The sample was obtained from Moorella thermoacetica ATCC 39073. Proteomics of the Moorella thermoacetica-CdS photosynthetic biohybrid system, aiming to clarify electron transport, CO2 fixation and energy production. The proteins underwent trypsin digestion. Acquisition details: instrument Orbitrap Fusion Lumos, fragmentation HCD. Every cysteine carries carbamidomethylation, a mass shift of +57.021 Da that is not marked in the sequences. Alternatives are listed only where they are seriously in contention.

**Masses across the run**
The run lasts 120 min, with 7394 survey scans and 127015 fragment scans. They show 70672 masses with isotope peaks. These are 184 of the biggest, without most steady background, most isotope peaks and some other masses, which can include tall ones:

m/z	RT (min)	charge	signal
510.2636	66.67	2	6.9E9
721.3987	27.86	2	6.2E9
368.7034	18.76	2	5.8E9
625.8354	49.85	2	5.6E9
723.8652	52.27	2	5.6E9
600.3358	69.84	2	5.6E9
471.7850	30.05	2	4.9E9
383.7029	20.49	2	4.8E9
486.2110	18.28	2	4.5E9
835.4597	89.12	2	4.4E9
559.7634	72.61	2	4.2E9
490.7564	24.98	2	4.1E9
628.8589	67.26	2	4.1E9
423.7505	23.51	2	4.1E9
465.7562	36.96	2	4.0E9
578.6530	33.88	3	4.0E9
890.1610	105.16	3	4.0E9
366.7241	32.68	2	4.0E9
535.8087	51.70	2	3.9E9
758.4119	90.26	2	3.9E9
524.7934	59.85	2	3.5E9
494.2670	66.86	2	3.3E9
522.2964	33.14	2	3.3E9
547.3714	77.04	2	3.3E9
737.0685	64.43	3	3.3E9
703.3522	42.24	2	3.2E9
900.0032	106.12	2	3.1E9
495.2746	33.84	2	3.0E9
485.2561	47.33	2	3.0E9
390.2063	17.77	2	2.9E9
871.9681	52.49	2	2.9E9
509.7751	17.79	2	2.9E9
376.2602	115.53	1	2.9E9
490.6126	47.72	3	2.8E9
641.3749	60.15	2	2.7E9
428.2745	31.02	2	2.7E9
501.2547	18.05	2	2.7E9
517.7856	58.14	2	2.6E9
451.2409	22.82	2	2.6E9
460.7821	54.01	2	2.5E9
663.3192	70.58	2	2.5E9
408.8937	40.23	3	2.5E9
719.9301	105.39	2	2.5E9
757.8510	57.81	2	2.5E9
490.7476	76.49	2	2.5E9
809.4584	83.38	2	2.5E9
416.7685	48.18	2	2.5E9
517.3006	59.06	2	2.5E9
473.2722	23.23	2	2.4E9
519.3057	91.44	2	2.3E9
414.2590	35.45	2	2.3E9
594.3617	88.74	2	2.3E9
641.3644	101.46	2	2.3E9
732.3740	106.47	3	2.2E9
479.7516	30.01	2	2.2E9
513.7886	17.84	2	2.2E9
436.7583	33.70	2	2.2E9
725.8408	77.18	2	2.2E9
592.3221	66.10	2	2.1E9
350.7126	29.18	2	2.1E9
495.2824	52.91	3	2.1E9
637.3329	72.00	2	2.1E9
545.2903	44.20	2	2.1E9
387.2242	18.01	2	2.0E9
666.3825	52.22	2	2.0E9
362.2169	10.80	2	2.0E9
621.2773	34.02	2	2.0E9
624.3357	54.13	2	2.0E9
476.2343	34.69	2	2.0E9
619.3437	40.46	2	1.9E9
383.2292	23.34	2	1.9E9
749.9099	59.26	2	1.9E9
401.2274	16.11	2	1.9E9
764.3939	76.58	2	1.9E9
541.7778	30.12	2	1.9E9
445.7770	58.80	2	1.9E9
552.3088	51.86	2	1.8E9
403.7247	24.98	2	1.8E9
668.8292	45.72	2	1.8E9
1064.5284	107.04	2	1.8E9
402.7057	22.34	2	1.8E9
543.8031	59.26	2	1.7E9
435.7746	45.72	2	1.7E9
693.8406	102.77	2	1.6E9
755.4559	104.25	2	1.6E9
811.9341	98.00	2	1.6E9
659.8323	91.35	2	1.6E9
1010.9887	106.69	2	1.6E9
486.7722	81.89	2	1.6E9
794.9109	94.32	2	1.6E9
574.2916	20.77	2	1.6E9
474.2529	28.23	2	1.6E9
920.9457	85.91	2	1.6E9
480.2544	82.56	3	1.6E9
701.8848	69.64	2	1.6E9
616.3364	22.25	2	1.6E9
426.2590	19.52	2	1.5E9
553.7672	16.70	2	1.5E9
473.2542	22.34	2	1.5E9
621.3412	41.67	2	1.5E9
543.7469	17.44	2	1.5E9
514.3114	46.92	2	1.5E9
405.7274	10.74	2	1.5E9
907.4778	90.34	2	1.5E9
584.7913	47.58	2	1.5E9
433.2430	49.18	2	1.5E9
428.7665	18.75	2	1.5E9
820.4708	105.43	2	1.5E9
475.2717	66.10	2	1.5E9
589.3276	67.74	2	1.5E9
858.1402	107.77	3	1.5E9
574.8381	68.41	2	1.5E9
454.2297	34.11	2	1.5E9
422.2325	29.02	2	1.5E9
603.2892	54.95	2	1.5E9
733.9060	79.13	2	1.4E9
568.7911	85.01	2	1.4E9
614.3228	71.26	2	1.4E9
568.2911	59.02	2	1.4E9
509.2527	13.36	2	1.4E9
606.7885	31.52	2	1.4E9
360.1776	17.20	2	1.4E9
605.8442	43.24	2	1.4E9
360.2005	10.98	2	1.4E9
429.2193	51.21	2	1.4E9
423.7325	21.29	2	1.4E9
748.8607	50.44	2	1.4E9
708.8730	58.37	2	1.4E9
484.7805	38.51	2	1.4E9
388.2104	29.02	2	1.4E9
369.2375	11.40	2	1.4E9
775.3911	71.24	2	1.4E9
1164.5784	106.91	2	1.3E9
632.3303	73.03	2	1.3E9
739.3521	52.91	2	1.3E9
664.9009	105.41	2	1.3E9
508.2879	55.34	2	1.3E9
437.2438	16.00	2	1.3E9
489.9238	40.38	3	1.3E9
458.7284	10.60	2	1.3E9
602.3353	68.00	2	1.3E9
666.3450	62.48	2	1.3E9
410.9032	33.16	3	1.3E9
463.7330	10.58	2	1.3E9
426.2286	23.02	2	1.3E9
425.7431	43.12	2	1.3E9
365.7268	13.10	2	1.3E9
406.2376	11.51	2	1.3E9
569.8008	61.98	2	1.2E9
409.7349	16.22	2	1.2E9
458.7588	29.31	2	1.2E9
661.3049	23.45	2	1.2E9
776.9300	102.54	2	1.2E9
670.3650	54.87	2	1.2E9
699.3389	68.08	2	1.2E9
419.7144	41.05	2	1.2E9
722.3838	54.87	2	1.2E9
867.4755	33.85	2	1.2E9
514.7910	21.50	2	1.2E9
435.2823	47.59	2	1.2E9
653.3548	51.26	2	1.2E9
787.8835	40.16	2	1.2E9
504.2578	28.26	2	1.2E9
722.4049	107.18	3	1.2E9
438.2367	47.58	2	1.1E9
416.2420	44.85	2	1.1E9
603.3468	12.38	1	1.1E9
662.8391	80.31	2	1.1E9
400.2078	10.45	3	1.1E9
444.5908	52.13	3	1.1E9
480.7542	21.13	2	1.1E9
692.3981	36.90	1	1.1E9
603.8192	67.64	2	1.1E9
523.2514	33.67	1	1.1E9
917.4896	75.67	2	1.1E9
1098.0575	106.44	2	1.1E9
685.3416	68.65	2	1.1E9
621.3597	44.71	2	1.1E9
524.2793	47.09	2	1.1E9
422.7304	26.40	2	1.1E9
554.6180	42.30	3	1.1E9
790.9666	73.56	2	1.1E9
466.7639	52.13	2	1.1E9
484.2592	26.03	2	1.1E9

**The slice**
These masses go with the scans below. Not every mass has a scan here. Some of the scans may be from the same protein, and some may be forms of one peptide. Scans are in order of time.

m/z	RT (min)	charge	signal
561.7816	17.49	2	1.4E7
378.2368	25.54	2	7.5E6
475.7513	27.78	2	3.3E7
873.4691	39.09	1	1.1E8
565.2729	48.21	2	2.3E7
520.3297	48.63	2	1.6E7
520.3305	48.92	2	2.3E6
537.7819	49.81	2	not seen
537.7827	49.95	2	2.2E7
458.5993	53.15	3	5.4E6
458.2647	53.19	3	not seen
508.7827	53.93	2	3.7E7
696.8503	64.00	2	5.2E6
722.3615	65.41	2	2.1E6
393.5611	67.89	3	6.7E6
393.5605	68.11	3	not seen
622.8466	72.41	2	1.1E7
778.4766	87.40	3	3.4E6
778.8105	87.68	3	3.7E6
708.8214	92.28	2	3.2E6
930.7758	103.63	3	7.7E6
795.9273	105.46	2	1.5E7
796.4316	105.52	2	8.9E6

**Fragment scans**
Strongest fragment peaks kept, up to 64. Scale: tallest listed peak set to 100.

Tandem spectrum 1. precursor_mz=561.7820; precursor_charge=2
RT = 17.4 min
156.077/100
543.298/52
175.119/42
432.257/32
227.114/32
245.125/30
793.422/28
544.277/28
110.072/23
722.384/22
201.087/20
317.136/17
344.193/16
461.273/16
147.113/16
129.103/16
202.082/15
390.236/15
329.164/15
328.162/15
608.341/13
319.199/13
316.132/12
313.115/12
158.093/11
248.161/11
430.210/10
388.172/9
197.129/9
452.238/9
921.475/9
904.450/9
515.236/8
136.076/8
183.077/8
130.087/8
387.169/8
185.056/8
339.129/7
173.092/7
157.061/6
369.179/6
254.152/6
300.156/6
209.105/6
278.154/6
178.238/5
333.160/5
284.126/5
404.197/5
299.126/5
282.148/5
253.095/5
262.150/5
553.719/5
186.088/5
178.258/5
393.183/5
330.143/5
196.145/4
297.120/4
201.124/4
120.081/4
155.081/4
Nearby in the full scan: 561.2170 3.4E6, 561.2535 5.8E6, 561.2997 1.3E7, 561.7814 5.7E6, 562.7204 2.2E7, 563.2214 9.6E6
Peak annotations:
m/z 147.113: y1
m/z 248.161: y2
m/z 319.199: y3
m/z 390.236: y4
m/z 461.273: y5
m/z 608.341: y6
m/z 722.384: y7
m/z 793.422: y8
m/z 921.475: y9
m/z 202.082: b2
m/z 330.143: b3
m/z 129.103: y1-H2O
m/z 130.087: y1-NH3
m/z 904.450: y9-NH3
m/z 452.238: y9-H2O++
m/z 185.056: b2-NH3
m/z 313.115: b3-NH3
m/z 404.197: internal ANFA
m/z 120.081: immonium F
Peptide candidates: {"SNQANFAAATK": 0.99}
Source protein: Beta-mannanase-like protein (Moth_2139, Q2RGK8)

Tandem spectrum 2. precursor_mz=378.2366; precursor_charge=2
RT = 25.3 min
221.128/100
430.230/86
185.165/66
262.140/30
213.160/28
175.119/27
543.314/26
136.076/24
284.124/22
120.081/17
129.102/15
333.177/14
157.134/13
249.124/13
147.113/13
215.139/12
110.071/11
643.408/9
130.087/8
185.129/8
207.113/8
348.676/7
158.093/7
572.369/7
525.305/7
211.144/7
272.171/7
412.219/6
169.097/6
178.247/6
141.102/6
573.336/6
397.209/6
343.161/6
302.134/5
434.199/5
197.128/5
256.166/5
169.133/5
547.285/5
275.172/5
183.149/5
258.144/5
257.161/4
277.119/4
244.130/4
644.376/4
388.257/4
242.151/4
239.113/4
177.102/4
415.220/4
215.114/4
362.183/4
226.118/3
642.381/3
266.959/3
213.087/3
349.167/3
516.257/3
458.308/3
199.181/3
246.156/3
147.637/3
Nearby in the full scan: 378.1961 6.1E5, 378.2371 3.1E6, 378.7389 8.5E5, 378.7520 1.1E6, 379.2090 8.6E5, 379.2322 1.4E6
Peak annotations:
m/z 147.113: y1
m/z 262.140: y2
m/z 333.177: y3
m/z 430.230: y4
m/z 543.314: y5
m/z 642.381: y6
m/z 213.160: b2
m/z 129.102: y1-H2O
m/z 130.087: y1-NH3
m/z 244.130: y2-H2O
m/z 412.219: y4-H2O
m/z 525.305: y5-H2O
m/z 185.165: a2
m/z 284.124: internal PAD
m/z 397.209: internal IPAD
Peptide candidates: {"LVIPADK": 0.99}
Source protein: Beta-mannanase-like protein (Moth_2139, Q2RGK8)

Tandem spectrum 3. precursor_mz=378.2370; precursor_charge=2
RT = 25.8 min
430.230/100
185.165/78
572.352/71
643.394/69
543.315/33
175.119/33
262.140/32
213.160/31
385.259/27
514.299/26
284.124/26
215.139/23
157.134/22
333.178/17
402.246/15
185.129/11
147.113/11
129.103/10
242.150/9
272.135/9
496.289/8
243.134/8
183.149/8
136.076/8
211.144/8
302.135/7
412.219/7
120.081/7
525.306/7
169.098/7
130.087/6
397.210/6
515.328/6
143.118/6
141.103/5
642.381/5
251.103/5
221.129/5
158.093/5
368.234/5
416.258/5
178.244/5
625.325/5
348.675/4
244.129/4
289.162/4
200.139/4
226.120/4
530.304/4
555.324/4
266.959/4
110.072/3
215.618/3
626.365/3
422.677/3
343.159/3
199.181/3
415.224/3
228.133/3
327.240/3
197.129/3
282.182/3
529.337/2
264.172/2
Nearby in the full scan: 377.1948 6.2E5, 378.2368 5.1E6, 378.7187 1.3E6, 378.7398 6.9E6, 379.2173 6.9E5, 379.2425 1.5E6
Same precursor as scan 2 and at about the same time. Recurring here: that scan's b2, y1, y2, y3, y4, y5 and y6.
Peak annotations:
m/z 147.113: y1
m/z 262.140: y2
m/z 333.178: y3
m/z 430.230: y4
m/z 215.618: y4++
m/z 543.315: y5
m/z 642.381: y6
m/z 213.160: b2
m/z 129.103: y1-H2O
m/z 130.087: y1-NH3
m/z 244.129: y2-H2O
m/z 412.219: y4-H2O
m/z 525.306: y5-H2O
m/z 185.165: a2
m/z 282.182: internal IPA
m/z 284.124: internal PAD
m/z 397.210: internal IPAD
Peptide candidates: {"LVIPADK": 0.99}
Source protein: Beta-mannanase-like protein (Moth_2139, Q2RGK8)

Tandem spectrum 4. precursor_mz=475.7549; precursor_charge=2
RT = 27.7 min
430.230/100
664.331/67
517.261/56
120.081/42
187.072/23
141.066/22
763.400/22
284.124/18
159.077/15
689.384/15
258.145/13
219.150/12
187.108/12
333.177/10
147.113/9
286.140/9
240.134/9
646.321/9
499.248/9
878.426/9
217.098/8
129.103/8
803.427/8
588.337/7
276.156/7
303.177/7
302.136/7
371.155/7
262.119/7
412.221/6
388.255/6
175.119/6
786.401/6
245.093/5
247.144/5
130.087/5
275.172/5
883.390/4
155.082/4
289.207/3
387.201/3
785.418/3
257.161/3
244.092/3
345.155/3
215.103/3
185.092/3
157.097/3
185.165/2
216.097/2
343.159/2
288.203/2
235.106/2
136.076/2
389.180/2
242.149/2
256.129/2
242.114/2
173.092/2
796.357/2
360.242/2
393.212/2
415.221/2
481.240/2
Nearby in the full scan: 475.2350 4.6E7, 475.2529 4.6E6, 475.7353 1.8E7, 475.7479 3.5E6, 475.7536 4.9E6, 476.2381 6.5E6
Peak annotations:
m/z 147.113: y1
m/z 275.172: y2
m/z 388.255: y3
m/z 588.337: y5
m/z 689.384: y6
m/z 803.427: y7
m/z 262.119: b2
m/z 129.103: y1-H2O
m/z 130.087: y1-NH3
m/z 257.161: y2-H2O
m/z 258.145: y2-NH3
m/z 785.418: y7-H2O
m/z 786.401: y7-NH3
m/z 393.212: y7-H2O++
m/z 245.093: b2-NH3
m/z 345.155: b3-H2O
m/z 284.124: internal TAE-H2O
m/z 302.136: internal TAE
m/z 415.221: internal TAEL
m/z 120.081: immonium F
Peptide candidates: {"FNTAELQK": 0.90}
Source protein: Beta-mannanase-like protein (Moth_2139, Q2RGK8)
Probable second peptide in the scan: ADVFSPGEK/2 at m/z 475.24, with b2 187.072, y2 276.156, b3 286.140, y3 333.177, y4 430.230, y5 517.261, y6 664.331, y7 763.400, y8 878.426

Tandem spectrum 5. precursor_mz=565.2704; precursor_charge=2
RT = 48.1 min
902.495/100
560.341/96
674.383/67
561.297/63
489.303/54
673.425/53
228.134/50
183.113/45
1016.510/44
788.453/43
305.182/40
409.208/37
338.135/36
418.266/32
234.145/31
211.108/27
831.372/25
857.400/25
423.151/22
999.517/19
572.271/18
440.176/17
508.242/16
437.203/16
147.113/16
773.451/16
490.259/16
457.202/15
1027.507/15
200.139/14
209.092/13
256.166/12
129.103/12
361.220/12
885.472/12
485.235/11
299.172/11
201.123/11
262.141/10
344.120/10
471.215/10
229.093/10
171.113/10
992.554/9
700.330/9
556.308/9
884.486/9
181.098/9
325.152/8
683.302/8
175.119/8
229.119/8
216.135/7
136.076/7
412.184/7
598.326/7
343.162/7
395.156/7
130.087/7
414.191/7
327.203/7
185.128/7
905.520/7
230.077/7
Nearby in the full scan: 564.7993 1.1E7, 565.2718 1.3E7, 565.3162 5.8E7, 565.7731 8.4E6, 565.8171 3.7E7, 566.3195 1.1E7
Peak annotations:
m/z 147.113: y1
m/z 262.141: y2
m/z 409.208: y3
m/z 572.271: y4
m/z 700.330: y5
m/z 831.372: y6
m/z 171.113: b2
m/z 299.172: b3
m/z 129.103: y1-H2O
m/z 130.087: y1-NH3
m/z 683.302: y5-NH3
m/z 471.215: y7-H2O++
m/z 136.076: immonium Y
Peptide candidates: {"LGQMQYFDK": 0.90}
Source protein: Beta-mannanase-like protein (Moth_2139, Q2RGK8)
Probable second peptide in the scan: LNNDLAALASK/2 at m/z 565.32, with b2 228.134, y2 234.145, y3 305.182, y4 418.266, b4 457.202, y5 489.303, y6 560.341, y7 673.425, y8 788.453, y9 902.495

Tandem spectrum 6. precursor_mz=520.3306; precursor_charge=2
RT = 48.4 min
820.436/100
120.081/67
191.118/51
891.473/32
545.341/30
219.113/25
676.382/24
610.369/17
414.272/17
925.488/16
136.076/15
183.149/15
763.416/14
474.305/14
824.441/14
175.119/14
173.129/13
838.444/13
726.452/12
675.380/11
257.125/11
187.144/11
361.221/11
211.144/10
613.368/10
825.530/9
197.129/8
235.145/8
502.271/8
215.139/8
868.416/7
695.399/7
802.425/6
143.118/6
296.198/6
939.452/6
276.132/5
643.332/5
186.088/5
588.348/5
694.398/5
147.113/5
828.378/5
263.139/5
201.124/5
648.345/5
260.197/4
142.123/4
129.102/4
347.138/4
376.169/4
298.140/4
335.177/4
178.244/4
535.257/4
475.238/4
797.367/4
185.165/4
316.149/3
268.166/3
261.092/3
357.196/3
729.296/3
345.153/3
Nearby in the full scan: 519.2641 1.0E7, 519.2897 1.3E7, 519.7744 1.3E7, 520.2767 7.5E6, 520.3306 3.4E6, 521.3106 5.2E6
Peak annotations:
m/z 147.113: y1
m/z 414.272: y4
m/z 613.368: y6
m/z 726.452: y7
m/z 215.139: b2
m/z 129.102: y1-H2O
m/z 197.129: b2-H2O
m/z 296.198: b3-H2O
m/z 187.144: a2
Peptide candidates: {"LTVLAQPLGK": 0.90}
Source protein: Beta-mannanase-like protein (Moth_2139, Q2RGK8)
Probable second peptide in the scan: FAGSMAISVR/2 at m/z 519.77, with y1 175.119, b2 219.113, y3 361.221, y4 474.305, y5 545.341, y6 676.382, y7 763.416, y8 820.436, y9 891.473

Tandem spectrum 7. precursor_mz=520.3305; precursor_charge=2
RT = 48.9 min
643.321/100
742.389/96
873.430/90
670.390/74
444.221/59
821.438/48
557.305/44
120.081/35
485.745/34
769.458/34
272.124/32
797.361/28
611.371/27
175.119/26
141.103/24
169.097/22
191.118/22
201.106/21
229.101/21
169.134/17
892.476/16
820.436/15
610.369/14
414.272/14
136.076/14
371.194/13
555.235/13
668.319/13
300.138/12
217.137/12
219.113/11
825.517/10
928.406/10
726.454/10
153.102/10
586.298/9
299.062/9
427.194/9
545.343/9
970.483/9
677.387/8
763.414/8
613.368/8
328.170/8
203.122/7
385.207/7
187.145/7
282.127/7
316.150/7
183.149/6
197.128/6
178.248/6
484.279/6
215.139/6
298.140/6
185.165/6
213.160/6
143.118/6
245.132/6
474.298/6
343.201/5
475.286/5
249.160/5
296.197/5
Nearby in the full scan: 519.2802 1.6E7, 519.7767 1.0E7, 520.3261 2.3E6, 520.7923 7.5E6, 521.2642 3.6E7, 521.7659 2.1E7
Same precursor as scan 6. Shared peaks include scan 6's b2, y4, y6 and y7.
Peak annotations:
m/z 414.272: y4
m/z 613.368: y6
m/z 726.454: y7
m/z 825.517: y8
m/z 215.139: b2
m/z 197.128: b2-H2O
m/z 296.197: b3-H2O
m/z 187.145: a2
Peptide candidates: {"LTVLAQPLGK": 0.90}
Source protein: Beta-mannanase-like protein (Moth_2139, Q2RGK8)
Probable second peptide in the scan: APMVGTFYR/2 at m/z 521.26, with b2 169.097, y1 175.119, b3 300.138, y4 586.298, y5 643.321, y6 742.389, y7 873.430, y8 970.483

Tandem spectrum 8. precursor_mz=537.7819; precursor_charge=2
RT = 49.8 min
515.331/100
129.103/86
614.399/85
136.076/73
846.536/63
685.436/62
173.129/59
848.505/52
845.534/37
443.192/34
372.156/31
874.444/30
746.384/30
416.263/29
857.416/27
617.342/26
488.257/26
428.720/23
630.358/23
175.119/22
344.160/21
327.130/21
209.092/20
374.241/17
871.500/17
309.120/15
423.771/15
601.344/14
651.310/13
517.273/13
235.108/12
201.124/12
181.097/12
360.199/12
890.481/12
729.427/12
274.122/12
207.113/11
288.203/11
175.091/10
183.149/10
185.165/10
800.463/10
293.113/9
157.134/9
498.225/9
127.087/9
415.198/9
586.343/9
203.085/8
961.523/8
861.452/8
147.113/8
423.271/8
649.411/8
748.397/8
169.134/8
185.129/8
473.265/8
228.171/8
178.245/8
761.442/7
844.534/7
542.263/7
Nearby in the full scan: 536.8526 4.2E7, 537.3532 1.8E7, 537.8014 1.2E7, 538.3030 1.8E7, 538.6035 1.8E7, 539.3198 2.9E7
Peak annotations:
m/z 147.113: y1
m/z 374.241: y4
m/z 617.342: y6
m/z 746.384: y7
m/z 874.444: y8
m/z 201.124: b2
m/z 129.103: y1-H2O
m/z 857.416: y8-NH3
m/z 428.720: y8-H2O++
m/z 498.225: b5-NH3
m/z 173.129: a2
Peptide candidates: {"SLQEGWGGIK": 0.99}
Source protein: Beta-mannanase-like protein (Moth_2139, Q2RGK8)
Probable second peptide in the scan: AMAAVLAAAER/2 at m/z 537.29, with y1 175.119, b2 203.085, b3 274.122, y5 517.273, y6 630.358, y7 729.427, y8 800.463, y9 871.500

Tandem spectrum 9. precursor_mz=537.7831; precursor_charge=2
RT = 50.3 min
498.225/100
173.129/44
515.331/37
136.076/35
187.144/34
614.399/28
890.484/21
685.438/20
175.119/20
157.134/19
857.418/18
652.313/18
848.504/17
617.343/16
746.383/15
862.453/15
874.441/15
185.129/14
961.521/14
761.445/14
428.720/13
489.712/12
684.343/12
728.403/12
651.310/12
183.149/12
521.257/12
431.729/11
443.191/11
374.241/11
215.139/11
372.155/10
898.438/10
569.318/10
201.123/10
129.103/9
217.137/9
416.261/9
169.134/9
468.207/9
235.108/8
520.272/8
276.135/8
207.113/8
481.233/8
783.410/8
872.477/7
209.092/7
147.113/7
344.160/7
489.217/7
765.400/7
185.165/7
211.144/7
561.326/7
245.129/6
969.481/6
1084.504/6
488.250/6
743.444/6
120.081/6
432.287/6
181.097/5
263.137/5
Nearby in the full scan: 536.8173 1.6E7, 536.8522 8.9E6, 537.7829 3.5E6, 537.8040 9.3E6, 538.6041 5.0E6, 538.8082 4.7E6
Same precursor as scan 8 and at about the same time. Recurring here: scan 8's b2, y1, y4, y6, y7 and y8.
Peak annotations:
m/z 147.113: y1
m/z 374.241: y4
m/z 617.343: y6
m/z 746.383: y7
m/z 874.441: y8
m/z 201.123: b2
m/z 129.103: y1-H2O
m/z 857.418: y8-NH3
m/z 428.720: y8-H2O++
m/z 498.225: b5-NH3
m/z 173.129: a2
Peptide candidates: {"SLQEGWGGIK": 0.99}
Source protein: Beta-mannanase-like protein (Moth_2139, Q2RGK8)
Probable second peptide in the scan: TILMADADVDGSHIR/3 at m/z 538.60, with y1 175.119, b2 215.139, y5 569.318, y6 684.343, y7 783.410, y8 898.438, y9 969.481, y10 1084.504

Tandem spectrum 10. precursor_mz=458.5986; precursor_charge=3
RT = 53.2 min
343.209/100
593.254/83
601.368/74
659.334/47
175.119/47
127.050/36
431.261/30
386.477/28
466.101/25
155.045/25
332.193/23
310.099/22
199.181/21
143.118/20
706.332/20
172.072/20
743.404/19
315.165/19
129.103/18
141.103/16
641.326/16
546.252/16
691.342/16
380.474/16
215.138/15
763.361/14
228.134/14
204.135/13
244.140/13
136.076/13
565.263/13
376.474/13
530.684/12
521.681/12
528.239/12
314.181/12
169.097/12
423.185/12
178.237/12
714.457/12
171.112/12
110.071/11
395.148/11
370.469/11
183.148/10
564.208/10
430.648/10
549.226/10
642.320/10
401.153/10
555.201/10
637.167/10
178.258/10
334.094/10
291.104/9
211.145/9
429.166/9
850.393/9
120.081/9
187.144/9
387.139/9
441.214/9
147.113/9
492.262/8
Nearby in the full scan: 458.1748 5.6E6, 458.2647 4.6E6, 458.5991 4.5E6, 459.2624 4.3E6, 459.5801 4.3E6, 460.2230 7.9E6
Peak annotations:
m/z 147.113: y1
m/z 204.135: y2
m/z 332.193: y3
m/z 431.261: y4
m/z 601.368: y6
m/z 714.457: y7
m/z 546.252: b5
m/z 659.334: b6
m/z 129.103: y1-H2O
m/z 314.181: y3-H2O
m/z 315.165: y3-NH3
m/z 441.214: b4-H2O
m/z 528.239: b5-H2O
m/z 641.326: b6-H2O
Peptide candidates: {"KNDTSLIGLVQGK with an M+1 precursor": 0.99}
Source protein: Beta-mannanase-like protein (Moth_2139, Q2RGK8)

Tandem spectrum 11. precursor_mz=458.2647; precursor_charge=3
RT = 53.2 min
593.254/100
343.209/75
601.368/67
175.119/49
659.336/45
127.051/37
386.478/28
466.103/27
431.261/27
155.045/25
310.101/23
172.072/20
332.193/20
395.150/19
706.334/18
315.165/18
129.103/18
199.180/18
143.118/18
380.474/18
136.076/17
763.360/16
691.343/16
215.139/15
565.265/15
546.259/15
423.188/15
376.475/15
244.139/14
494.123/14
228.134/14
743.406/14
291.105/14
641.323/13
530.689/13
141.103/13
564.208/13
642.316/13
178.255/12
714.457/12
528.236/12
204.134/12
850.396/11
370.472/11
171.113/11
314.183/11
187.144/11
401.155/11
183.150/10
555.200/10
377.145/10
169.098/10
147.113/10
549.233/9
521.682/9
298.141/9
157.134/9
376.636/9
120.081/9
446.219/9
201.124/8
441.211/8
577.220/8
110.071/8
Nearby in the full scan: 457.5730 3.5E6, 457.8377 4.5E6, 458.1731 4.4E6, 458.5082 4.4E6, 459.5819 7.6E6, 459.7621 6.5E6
Peak annotations:
m/z 147.113: y1
m/z 204.134: y2
m/z 332.193: y3
m/z 431.261: y4
m/z 601.368: y6
m/z 714.457: y7
m/z 659.336: b6
m/z 129.103: y1-H2O
m/z 314.183: y3-H2O
m/z 315.165: y3-NH3
m/z 441.211: b4-H2O
m/z 641.323: b6-H2O
m/z 642.316: b6-NH3
Peptide candidates: {"KNDTSLIGLVQGK": 0.99}
Source protein: Beta-mannanase-like protein (Moth_2139, Q2RGK8)

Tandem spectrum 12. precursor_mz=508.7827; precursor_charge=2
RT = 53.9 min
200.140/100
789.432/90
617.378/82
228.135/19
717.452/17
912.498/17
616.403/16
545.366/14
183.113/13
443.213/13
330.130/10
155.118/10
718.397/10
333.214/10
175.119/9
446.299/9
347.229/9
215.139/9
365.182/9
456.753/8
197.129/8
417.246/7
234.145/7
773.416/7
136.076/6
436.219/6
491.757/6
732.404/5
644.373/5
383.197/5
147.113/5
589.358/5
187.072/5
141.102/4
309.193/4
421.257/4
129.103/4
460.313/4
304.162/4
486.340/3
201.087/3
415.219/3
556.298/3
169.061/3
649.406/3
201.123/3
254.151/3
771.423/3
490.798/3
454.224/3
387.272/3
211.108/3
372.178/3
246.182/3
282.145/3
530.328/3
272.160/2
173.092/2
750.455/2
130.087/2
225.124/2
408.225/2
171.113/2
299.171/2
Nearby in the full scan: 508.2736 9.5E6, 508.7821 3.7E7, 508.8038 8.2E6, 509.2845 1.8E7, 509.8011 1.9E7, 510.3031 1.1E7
Peak annotations:
m/z 147.113: y1
m/z 234.145: y2
m/z 347.229: y3
m/z 460.313: y4
m/z 589.358: y5
m/z 718.397: y6
m/z 789.432: y7
m/z 228.135: b2
m/z 299.171: b3
m/z 129.103: y1-H2O
m/z 130.087: y1-NH3
m/z 771.423: y7-H2O
m/z 211.108: b2-NH3
m/z 282.145: b3-NH3
m/z 200.140: a2
m/z 173.092: internal AE-CO
m/z 183.113: internal IS-H2O
m/z 201.087: internal AE
m/z 201.123: internal IS
m/z 330.130: internal AEE
m/z 372.178: internal EEI
m/z 443.213: internal IAEE
Peptide candidates: {"NIAEEIISK": 0.90}
Source protein: Elongation factor G (fusA, Q2RFP4)
Probable second peptide in the scan: EGLTAVISVK/2 at m/z 508.80, with b2 187.072, y2 246.182, y3 333.214, y4 446.299, y5 545.366, y6 616.403, y7 717.452

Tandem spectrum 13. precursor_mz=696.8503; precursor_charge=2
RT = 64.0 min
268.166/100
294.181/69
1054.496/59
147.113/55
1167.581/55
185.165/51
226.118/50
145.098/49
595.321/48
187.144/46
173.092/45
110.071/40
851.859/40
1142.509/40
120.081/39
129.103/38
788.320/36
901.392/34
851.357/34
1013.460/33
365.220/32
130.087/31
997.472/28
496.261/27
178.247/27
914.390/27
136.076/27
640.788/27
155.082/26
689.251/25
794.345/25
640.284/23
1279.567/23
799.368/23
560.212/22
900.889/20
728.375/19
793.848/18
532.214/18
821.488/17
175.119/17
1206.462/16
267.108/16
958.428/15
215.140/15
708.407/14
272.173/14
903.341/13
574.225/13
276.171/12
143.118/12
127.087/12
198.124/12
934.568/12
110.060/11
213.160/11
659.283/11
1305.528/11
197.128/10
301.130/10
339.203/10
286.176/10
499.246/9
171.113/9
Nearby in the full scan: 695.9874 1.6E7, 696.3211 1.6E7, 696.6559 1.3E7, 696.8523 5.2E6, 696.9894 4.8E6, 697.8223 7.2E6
Peak annotations:
m/z 175.119: y1
m/z 728.375: y5
m/z 997.472: y8
m/z 499.246: y8++
m/z 1054.496: y9
m/z 1167.581: y10
m/z 226.118: b2
m/z 339.203: b3
m/z 198.124: a2
m/z 136.076: immonium Y
Peptide candidates: {"PQLGPGDLNYYR": 0.80, "none of these": 0.20}
Source protein: Beta-mannanase-like protein (Moth_2139, Q2RGK8), if the peptide is right

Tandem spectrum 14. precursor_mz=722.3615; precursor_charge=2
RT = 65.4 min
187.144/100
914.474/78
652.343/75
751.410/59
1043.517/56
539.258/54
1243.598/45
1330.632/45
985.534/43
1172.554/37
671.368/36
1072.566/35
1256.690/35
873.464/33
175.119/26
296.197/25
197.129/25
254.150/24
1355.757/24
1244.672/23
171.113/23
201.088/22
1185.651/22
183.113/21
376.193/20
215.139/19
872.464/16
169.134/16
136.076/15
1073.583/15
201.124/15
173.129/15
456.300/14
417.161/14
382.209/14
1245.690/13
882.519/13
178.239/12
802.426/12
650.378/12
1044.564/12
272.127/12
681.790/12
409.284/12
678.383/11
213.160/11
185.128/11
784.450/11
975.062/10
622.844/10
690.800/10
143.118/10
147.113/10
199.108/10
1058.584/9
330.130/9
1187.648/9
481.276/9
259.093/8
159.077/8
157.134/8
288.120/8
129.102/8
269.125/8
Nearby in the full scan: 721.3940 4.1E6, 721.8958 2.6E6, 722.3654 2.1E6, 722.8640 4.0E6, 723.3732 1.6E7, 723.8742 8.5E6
Peak annotations:
m/z 175.119: y1
m/z 376.193: y3
m/z 539.258: y4
m/z 652.343: y5
m/z 751.410: y6
m/z 914.474: y7
m/z 1043.517: y8
m/z 1172.554: y9
m/z 1243.598: y10
m/z 1330.632: y11
m/z 201.124: b2
m/z 183.113: b2-H2O
m/z 254.150: b3-H2O
m/z 173.129: a2
m/z 159.077: internal SA
m/z 201.088: internal AE
m/z 213.160: internal VL
m/z 259.093: internal EE
m/z 288.120: internal SAE
m/z 330.130: internal AEE
m/z 417.161: internal SAEE
m/z 136.076: immonium Y
Peptide candidates: {"ISAEEYVLYSNR": 0.99}
Source protein: Beta-mannanase-like protein (Moth_2139, Q2RGK8)

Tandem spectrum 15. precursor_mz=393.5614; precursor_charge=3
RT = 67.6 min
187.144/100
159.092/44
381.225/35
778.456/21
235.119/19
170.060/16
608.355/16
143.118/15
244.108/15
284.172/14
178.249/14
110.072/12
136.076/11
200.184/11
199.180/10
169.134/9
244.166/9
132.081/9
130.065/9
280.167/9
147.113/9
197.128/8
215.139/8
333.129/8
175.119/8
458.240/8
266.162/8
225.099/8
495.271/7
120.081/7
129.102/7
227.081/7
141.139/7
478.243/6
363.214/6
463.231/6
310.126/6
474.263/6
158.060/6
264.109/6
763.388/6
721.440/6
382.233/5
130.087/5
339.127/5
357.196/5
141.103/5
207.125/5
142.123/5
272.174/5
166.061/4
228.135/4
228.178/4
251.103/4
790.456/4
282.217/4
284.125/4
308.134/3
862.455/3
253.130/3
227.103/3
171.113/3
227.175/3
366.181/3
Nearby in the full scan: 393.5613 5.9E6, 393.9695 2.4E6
Peak annotations:
m/z 147.113: y1
m/z 284.172: y2
m/z 381.225: y3
m/z 495.271: y4
m/z 608.355: y5
m/z 721.440: y6
m/z 778.456: y7
m/z 215.139: b2
m/z 458.240: b4
m/z 129.102: y1-H2O
m/z 130.087: y1-NH3
m/z 266.162: y2-H2O
m/z 363.214: y3-H2O
m/z 478.243: y4-NH3
m/z 474.263: y8-NH3++
m/z 197.128: b2-H2O
m/z 187.144: a2
m/z 143.118: internal GI-CO
m/z 171.113: internal GI
m/z 199.180: internal IL-CO
m/z 207.125: internal PH-CO
m/z 227.175: internal IL
m/z 228.135: internal LN
m/z 235.119: internal PH
m/z 244.108: internal WG
m/z 110.072: immonium H
m/z 159.092: immonium W
Peptide candidates: {"TLWGILNPHK": 0.99}
Source protein: Beta-mannanase-like protein (Moth_2139, Q2RGK8)

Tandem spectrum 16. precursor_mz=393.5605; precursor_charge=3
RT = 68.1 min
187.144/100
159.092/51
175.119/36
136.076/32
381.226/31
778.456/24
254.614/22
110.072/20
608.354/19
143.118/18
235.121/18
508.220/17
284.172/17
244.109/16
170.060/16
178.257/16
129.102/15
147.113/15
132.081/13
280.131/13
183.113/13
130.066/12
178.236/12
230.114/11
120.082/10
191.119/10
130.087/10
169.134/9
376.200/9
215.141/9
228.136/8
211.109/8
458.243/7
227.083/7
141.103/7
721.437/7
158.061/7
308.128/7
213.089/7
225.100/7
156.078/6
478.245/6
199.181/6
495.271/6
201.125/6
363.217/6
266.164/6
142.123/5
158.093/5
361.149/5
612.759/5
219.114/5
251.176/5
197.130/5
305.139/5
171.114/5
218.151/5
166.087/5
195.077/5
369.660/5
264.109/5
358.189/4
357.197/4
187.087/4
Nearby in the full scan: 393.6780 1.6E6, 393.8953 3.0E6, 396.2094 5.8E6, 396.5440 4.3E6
Same precursor as scan 15 and at about the same time. Recurring here: scan 15's b4, y1, y2, y3, y4, y5, y6 and y7.
Peak annotations:
m/z 147.113: y1
m/z 284.172: y2
m/z 381.226: y3
m/z 191.119: y3++
m/z 495.271: y4
m/z 608.354: y5
m/z 721.437: y6
m/z 778.456: y7
m/z 215.141: b2
m/z 458.243: b4
m/z 129.102: y1-H2O
m/z 130.087: y1-NH3
m/z 266.164: y2-H2O
m/z 363.217: y3-H2O
m/z 478.245: y4-NH3
m/z 197.130: b2-H2O
m/z 187.144: a2
m/z 143.118: internal GI-CO
m/z 171.114: internal GI
m/z 228.136: internal LN
m/z 235.121: internal PH
m/z 244.109: internal WG
m/z 110.072: immonium H
m/z 159.092: immonium W
Peptide candidates: {"TLWGILNPHK": 0.99}
Source protein: Beta-mannanase-like protein (Moth_2139, Q2RGK8)

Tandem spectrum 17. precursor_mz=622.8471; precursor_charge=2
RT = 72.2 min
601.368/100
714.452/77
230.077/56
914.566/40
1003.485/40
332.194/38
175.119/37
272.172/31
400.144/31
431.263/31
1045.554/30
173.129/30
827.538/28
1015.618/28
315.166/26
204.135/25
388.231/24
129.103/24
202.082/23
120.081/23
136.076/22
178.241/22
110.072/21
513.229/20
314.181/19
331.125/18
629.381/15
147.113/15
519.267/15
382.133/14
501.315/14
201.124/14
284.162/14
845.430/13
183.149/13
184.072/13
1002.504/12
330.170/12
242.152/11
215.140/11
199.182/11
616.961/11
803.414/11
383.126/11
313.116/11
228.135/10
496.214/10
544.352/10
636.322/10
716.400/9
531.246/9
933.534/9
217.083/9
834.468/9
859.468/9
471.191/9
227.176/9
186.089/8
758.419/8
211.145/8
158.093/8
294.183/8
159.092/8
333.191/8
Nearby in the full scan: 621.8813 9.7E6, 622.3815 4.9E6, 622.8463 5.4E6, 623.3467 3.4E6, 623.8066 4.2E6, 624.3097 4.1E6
Relative to scan 11, this peptide measures about 128.09 Da lighter. The peaks in common include that scan's y1, y2, y3, y4, y6 and y7. Shifted by that mass: scan 11's b6 to 531.246 (b5 here).
Peak annotations:
m/z 147.113: y1
m/z 204.135: y2
m/z 332.194: y3
m/z 431.263: y4
m/z 544.352: y5
m/z 601.368: y6
m/z 714.452: y7
m/z 827.538: y8
m/z 914.566: y9
m/z 1015.618: y10
m/z 230.077: b2
m/z 331.125: b3
m/z 531.246: b5
m/z 129.103: y1-H2O
m/z 314.181: y3-H2O
m/z 315.166: y3-NH3
m/z 313.116: b3-H2O
m/z 400.144: b4-H2O
m/z 513.229: b5-H2O
m/z 202.082: a2
m/z 158.093: internal QG-CO
m/z 173.129: internal SL-CO
m/z 186.089: internal QG
m/z 199.182: internal LI-CO
m/z 201.124: internal SL
m/z 217.083: internal DT
m/z 227.176: internal LI
m/z 228.135: internal VQ
Peptide candidates: {"NDTSLIGLVQGK": 0.99}
Source protein: Beta-mannanase-like protein (Moth_2139, Q2RGK8)

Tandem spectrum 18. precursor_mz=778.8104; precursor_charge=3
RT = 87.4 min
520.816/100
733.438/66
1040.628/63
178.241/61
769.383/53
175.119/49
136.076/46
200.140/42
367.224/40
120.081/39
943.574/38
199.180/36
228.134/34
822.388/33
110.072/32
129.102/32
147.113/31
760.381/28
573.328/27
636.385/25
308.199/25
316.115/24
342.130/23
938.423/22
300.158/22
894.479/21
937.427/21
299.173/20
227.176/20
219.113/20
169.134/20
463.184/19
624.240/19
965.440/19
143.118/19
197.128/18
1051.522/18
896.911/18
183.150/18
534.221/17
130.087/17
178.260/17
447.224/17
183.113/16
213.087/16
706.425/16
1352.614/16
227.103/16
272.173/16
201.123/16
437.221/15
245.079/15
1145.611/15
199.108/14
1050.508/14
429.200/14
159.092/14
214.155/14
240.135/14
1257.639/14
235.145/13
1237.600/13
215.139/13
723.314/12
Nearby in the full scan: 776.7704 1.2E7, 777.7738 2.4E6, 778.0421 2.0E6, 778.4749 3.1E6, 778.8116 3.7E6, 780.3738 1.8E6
Peak annotations:
m/z 175.119: y1
m/z 636.385: y6
m/z 733.438: y7
m/z 367.224: y7++
m/z 943.574: y9
m/z 1040.628: y10
m/z 520.816: y10++
m/z 227.176: b2
m/z 199.180: a2
m/z 240.135: internal PAA
m/z 308.199: internal PLP
m/z 120.081: immonium F
Peptide candidates: {"IILTFKPLPAAGAPPLPPAPPVR with an M+1 precursor": 0.90}
Source protein: Beta-mannanase-like protein (Moth_2139, Q2RGK8)

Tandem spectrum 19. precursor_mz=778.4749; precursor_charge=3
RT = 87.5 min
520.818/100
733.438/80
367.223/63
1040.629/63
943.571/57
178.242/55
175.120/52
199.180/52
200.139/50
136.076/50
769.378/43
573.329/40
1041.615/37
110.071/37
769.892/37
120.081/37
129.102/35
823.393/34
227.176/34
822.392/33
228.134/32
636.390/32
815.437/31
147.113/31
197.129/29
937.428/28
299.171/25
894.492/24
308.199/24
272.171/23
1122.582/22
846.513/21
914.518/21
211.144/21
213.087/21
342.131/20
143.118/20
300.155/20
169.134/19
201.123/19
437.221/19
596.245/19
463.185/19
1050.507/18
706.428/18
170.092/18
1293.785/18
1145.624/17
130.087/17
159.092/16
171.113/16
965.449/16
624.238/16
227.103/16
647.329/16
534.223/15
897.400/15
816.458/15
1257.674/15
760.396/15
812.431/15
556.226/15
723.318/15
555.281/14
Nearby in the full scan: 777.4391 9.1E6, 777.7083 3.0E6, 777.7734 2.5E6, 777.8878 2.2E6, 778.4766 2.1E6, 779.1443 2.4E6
Peak annotations:
m/z 175.120: y1
m/z 636.390: y6
m/z 733.438: y7
m/z 367.223: y7++
m/z 943.571: y9
m/z 1040.629: y10
m/z 520.818: y10++
m/z 227.176: b2
m/z 1293.785: b13
m/z 199.180: a2
m/z 308.199: internal PLP
m/z 120.081: immonium F
Peptide candidates: {"IILTFKPLPAAGAPPLPPAPPVR": 0.90}
Source protein: Beta-mannanase-like protein (Moth_2139, Q2RGK8)

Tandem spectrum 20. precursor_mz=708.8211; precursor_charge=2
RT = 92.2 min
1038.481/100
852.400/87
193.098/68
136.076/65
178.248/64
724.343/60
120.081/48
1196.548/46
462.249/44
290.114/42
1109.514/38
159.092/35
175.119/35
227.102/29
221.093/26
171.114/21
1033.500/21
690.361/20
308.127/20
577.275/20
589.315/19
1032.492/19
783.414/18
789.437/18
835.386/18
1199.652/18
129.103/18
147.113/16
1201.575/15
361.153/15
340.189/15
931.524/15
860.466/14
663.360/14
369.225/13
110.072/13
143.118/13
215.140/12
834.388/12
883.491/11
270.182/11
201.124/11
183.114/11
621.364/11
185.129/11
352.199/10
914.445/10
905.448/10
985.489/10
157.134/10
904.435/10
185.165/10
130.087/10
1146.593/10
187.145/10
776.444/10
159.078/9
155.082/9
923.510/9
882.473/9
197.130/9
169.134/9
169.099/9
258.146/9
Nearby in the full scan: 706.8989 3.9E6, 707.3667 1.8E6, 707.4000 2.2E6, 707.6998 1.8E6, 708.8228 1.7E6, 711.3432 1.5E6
Peak annotations:
m/z 175.119: y1
m/z 462.249: y3
m/z 577.275: y4
m/z 724.343: y5
m/z 852.400: y6
m/z 1038.481: y7
m/z 1109.514: y8
m/z 1196.548: y9
m/z 221.093: b2
m/z 308.127: b3
m/z 834.388: y6-H2O
m/z 290.114: b3-H2O
m/z 361.153: b4-H2O
m/z 193.098: a2
m/z 159.078: internal SA
m/z 120.081: immonium F
m/z 136.076: immonium Y
m/z 159.092: immonium W
Peptide candidates: {"GYSAWQFDWTR": 0.99}
Source protein: Beta-mannanase-like protein (Moth_2139, Q2RGK8)

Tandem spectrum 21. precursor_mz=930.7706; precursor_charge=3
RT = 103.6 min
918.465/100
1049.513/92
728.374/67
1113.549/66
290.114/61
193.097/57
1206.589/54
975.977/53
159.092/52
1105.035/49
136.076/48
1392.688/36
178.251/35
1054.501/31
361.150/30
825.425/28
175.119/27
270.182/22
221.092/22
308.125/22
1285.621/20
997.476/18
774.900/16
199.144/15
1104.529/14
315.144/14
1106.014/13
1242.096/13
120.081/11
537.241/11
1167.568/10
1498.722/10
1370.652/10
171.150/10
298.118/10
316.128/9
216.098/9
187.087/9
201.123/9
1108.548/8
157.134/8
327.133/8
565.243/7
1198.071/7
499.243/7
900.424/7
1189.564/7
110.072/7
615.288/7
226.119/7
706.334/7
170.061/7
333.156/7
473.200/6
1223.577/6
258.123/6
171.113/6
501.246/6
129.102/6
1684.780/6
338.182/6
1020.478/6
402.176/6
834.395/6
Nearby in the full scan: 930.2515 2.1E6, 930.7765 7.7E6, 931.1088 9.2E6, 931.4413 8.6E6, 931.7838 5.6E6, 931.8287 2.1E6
Relative to scan 20, the neutral mass is about 1373.66 Da heavier. Recurring here: scan 20's b2, b3 and y1.
Peak annotations:
m/z 175.119: y1
m/z 338.182: y2
m/z 501.246: y3
m/z 615.288: y4
m/z 728.374: y5
m/z 900.424: y7
m/z 997.476: y8
m/z 499.243: y8++
m/z 1054.501: y9
m/z 1167.568: y10
m/z 1392.688: y12
m/z 774.900: y13++
m/z 825.425: y14++
m/z 918.465: y15++
m/z 975.977: y16++
m/z 1049.513: y17++
m/z 1113.549: y18++
m/z 1206.589: y19++
m/z 1242.096: y20++
m/z 1285.621: y21++
m/z 221.092: b2
m/z 308.125: b3
m/z 565.243: b5
m/z 1104.529: y18-H2O++
m/z 1105.035: y18-NH3++
m/z 1198.071: y19-NH3++
m/z 290.114: b3-H2O
m/z 361.150: b4-H2O
m/z 193.097: a2
m/z 171.113: internal LG
m/z 226.119: internal PQ
m/z 258.123: internal AW
m/z 315.144: internal WQ
m/z 327.133: internal YY
m/z 120.081: immonium F
m/z 136.076: immonium Y
m/z 159.092: immonium W
Peptide candidates: {"GYSAWQFDWTRPQLGPGDLNYYR": 0.99}
Source protein: Beta-mannanase-like protein (Moth_2139, Q2RGK8)

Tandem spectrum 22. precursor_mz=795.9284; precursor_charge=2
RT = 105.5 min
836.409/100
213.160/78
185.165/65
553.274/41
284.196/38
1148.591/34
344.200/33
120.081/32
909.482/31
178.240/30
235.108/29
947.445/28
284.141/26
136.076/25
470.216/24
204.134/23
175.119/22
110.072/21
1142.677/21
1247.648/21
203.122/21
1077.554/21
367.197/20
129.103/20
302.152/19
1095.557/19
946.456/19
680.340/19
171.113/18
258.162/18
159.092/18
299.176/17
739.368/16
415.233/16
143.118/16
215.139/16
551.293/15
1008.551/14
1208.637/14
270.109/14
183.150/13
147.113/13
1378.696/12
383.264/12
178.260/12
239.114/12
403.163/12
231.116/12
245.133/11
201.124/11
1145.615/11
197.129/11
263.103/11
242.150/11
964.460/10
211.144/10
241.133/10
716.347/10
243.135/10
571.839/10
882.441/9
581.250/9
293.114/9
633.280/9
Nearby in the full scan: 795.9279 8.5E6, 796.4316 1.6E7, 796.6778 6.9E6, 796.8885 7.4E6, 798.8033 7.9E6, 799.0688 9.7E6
Peak annotations:
m/z 147.113: y1
m/z 204.134: y2
m/z 367.197: y3
m/z 553.274: y4
m/z 836.409: y6
m/z 964.460: y7
m/z 1077.554: y8
m/z 1148.591: y9
m/z 1247.648: y10
m/z 1378.696: y11
m/z 213.160: b2
m/z 344.200: b3
m/z 129.103: y1-H2O
m/z 947.445: y7-NH3
m/z 185.165: a2
m/z 203.122: internal MV-CO
m/z 231.116: internal MV
m/z 242.150: internal LQ
m/z 245.133: internal LM
m/z 284.141: internal PW
m/z 302.152: internal MVA
m/z 470.216: internal PWW
m/z 633.280: internal PWWY
m/z 136.076: immonium Y
m/z 159.092: immonium W
Peptide candidates: {"VLMVALQPWWYGK": 0.99}
Source protein: Beta-mannanase-like protein (Moth_2139, Q2RGK8)
Probable second peptide in the scan: GILVIDGAMSGIGFLK/2 at m/z 795.95, with b2 171.113, b3 284.196, b4 383.264, y11 1095.557, y12 1208.637

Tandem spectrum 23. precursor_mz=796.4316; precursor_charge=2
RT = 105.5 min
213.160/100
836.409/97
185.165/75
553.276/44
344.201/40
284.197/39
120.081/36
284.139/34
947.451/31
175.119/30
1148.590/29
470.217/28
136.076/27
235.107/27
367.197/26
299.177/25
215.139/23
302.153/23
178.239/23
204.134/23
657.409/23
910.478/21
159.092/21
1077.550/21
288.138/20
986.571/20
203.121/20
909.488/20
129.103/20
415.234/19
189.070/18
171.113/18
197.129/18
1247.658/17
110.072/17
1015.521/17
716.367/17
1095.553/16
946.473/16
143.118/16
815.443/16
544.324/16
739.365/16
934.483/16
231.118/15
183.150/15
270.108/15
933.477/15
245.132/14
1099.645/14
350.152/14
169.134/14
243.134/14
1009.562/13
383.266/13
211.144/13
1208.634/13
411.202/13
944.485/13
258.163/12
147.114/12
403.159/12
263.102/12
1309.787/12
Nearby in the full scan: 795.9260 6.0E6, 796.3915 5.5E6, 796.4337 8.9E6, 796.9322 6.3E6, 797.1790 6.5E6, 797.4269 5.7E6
Peak annotations:
m/z 147.114: y1
m/z 204.134: y2
m/z 367.197: y3
m/z 553.276: y4
m/z 836.409: y6
m/z 1077.550: y8
m/z 1148.590: y9
m/z 1247.658: y10
m/z 213.160: b2
m/z 344.201: b3
m/z 129.103: y1-H2O
m/z 185.165: a2
m/z 284.197: internal VAL
m/z 302.153: internal MVA
m/z 470.217: internal PWW
m/z 136.076: immonium Y
m/z 159.092: immonium W
Peptide candidates: {"VLMVALQPWWYGK with an M+1 precursor": 0.99}
Source protein: Beta-mannanase-like protein (Moth_2139, Q2RGK8)

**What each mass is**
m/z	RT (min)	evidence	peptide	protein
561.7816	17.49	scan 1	SNQANFAAATK	Beta-mannanase-like protein (Q2RGK8)
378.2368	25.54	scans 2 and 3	LVIPADK	Beta-mannanase-like protein (Q2RGK8)
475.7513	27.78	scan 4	FNTAELQK	Beta-mannanase-like protein (Q2RGK8)
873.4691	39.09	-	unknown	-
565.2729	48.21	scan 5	LGQMQYFDK	Beta-mannanase-like protein (Q2RGK8)
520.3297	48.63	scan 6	LTVLAQPLGK	Beta-mannanase-like protein (Q2RGK8)
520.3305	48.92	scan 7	LTVLAQPLGK	Beta-mannanase-like protein (Q2RGK8)
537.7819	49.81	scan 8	SLQEGWGGIK	Beta-mannanase-like protein (Q2RGK8)
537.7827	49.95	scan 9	SLQEGWGGIK	Beta-mannanase-like protein (Q2RGK8)
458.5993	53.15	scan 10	KNDTSLIGLVQGK with an M+1 precursor	Beta-mannanase-like protein (Q2RGK8)
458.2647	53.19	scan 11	KNDTSLIGLVQGK	Beta-mannanase-like protein (Q2RGK8)
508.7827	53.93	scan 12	NIAEEIISK	fusA
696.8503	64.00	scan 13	PQLGPGDLNYYR (uncertain)	Beta-mannanase-like protein (Q2RGK8), if the peptide is right
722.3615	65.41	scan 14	ISAEEYVLYSNR	Beta-mannanase-like protein (Q2RGK8)
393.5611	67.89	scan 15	TLWGILNPHK	Beta-mannanase-like protein (Q2RGK8)
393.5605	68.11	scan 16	TLWGILNPHK	Beta-mannanase-like protein (Q2RGK8)
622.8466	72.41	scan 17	NDTSLIGLVQGK	Beta-mannanase-like protein (Q2RGK8)
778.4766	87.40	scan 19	IILTFKPLPAAGAPPLPPAPPVR	Beta-mannanase-like protein (Q2RGK8)
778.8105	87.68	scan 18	IILTFKPLPAAGAPPLPPAPPVR with an M+1 precursor	Beta-mannanase-like protein (Q2RGK8)
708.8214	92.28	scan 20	GYSAWQFDWTR	Beta-mannanase-like protein (Q2RGK8)
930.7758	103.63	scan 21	GYSAWQFDWTRPQLGPGDLNYYR	Beta-mannanase-like protein (Q2RGK8)
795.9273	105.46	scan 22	VLMVALQPWWYGK	Beta-mannanase-like protein (Q2RGK8)
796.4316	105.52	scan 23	VLMVALQPWWYGK with an M+1 precursor	Beta-mannanase-like protein (Q2RGK8)

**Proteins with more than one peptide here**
- Scans 1, 2, 3, 4, 5, 6, 7, 8, 9, 10, 11, 14, 15, 16, 17, 18, 19, 20, 21, 22 and 23: 14 peptides of Beta-mannanase-like protein (Moth_2139, Q2RGK8). These scans cover residues 88-119, 130-152, 169-179, 184-206, 218-243, 268-275 and 282-307 of its 519 residues. Scan 13 may belong here too.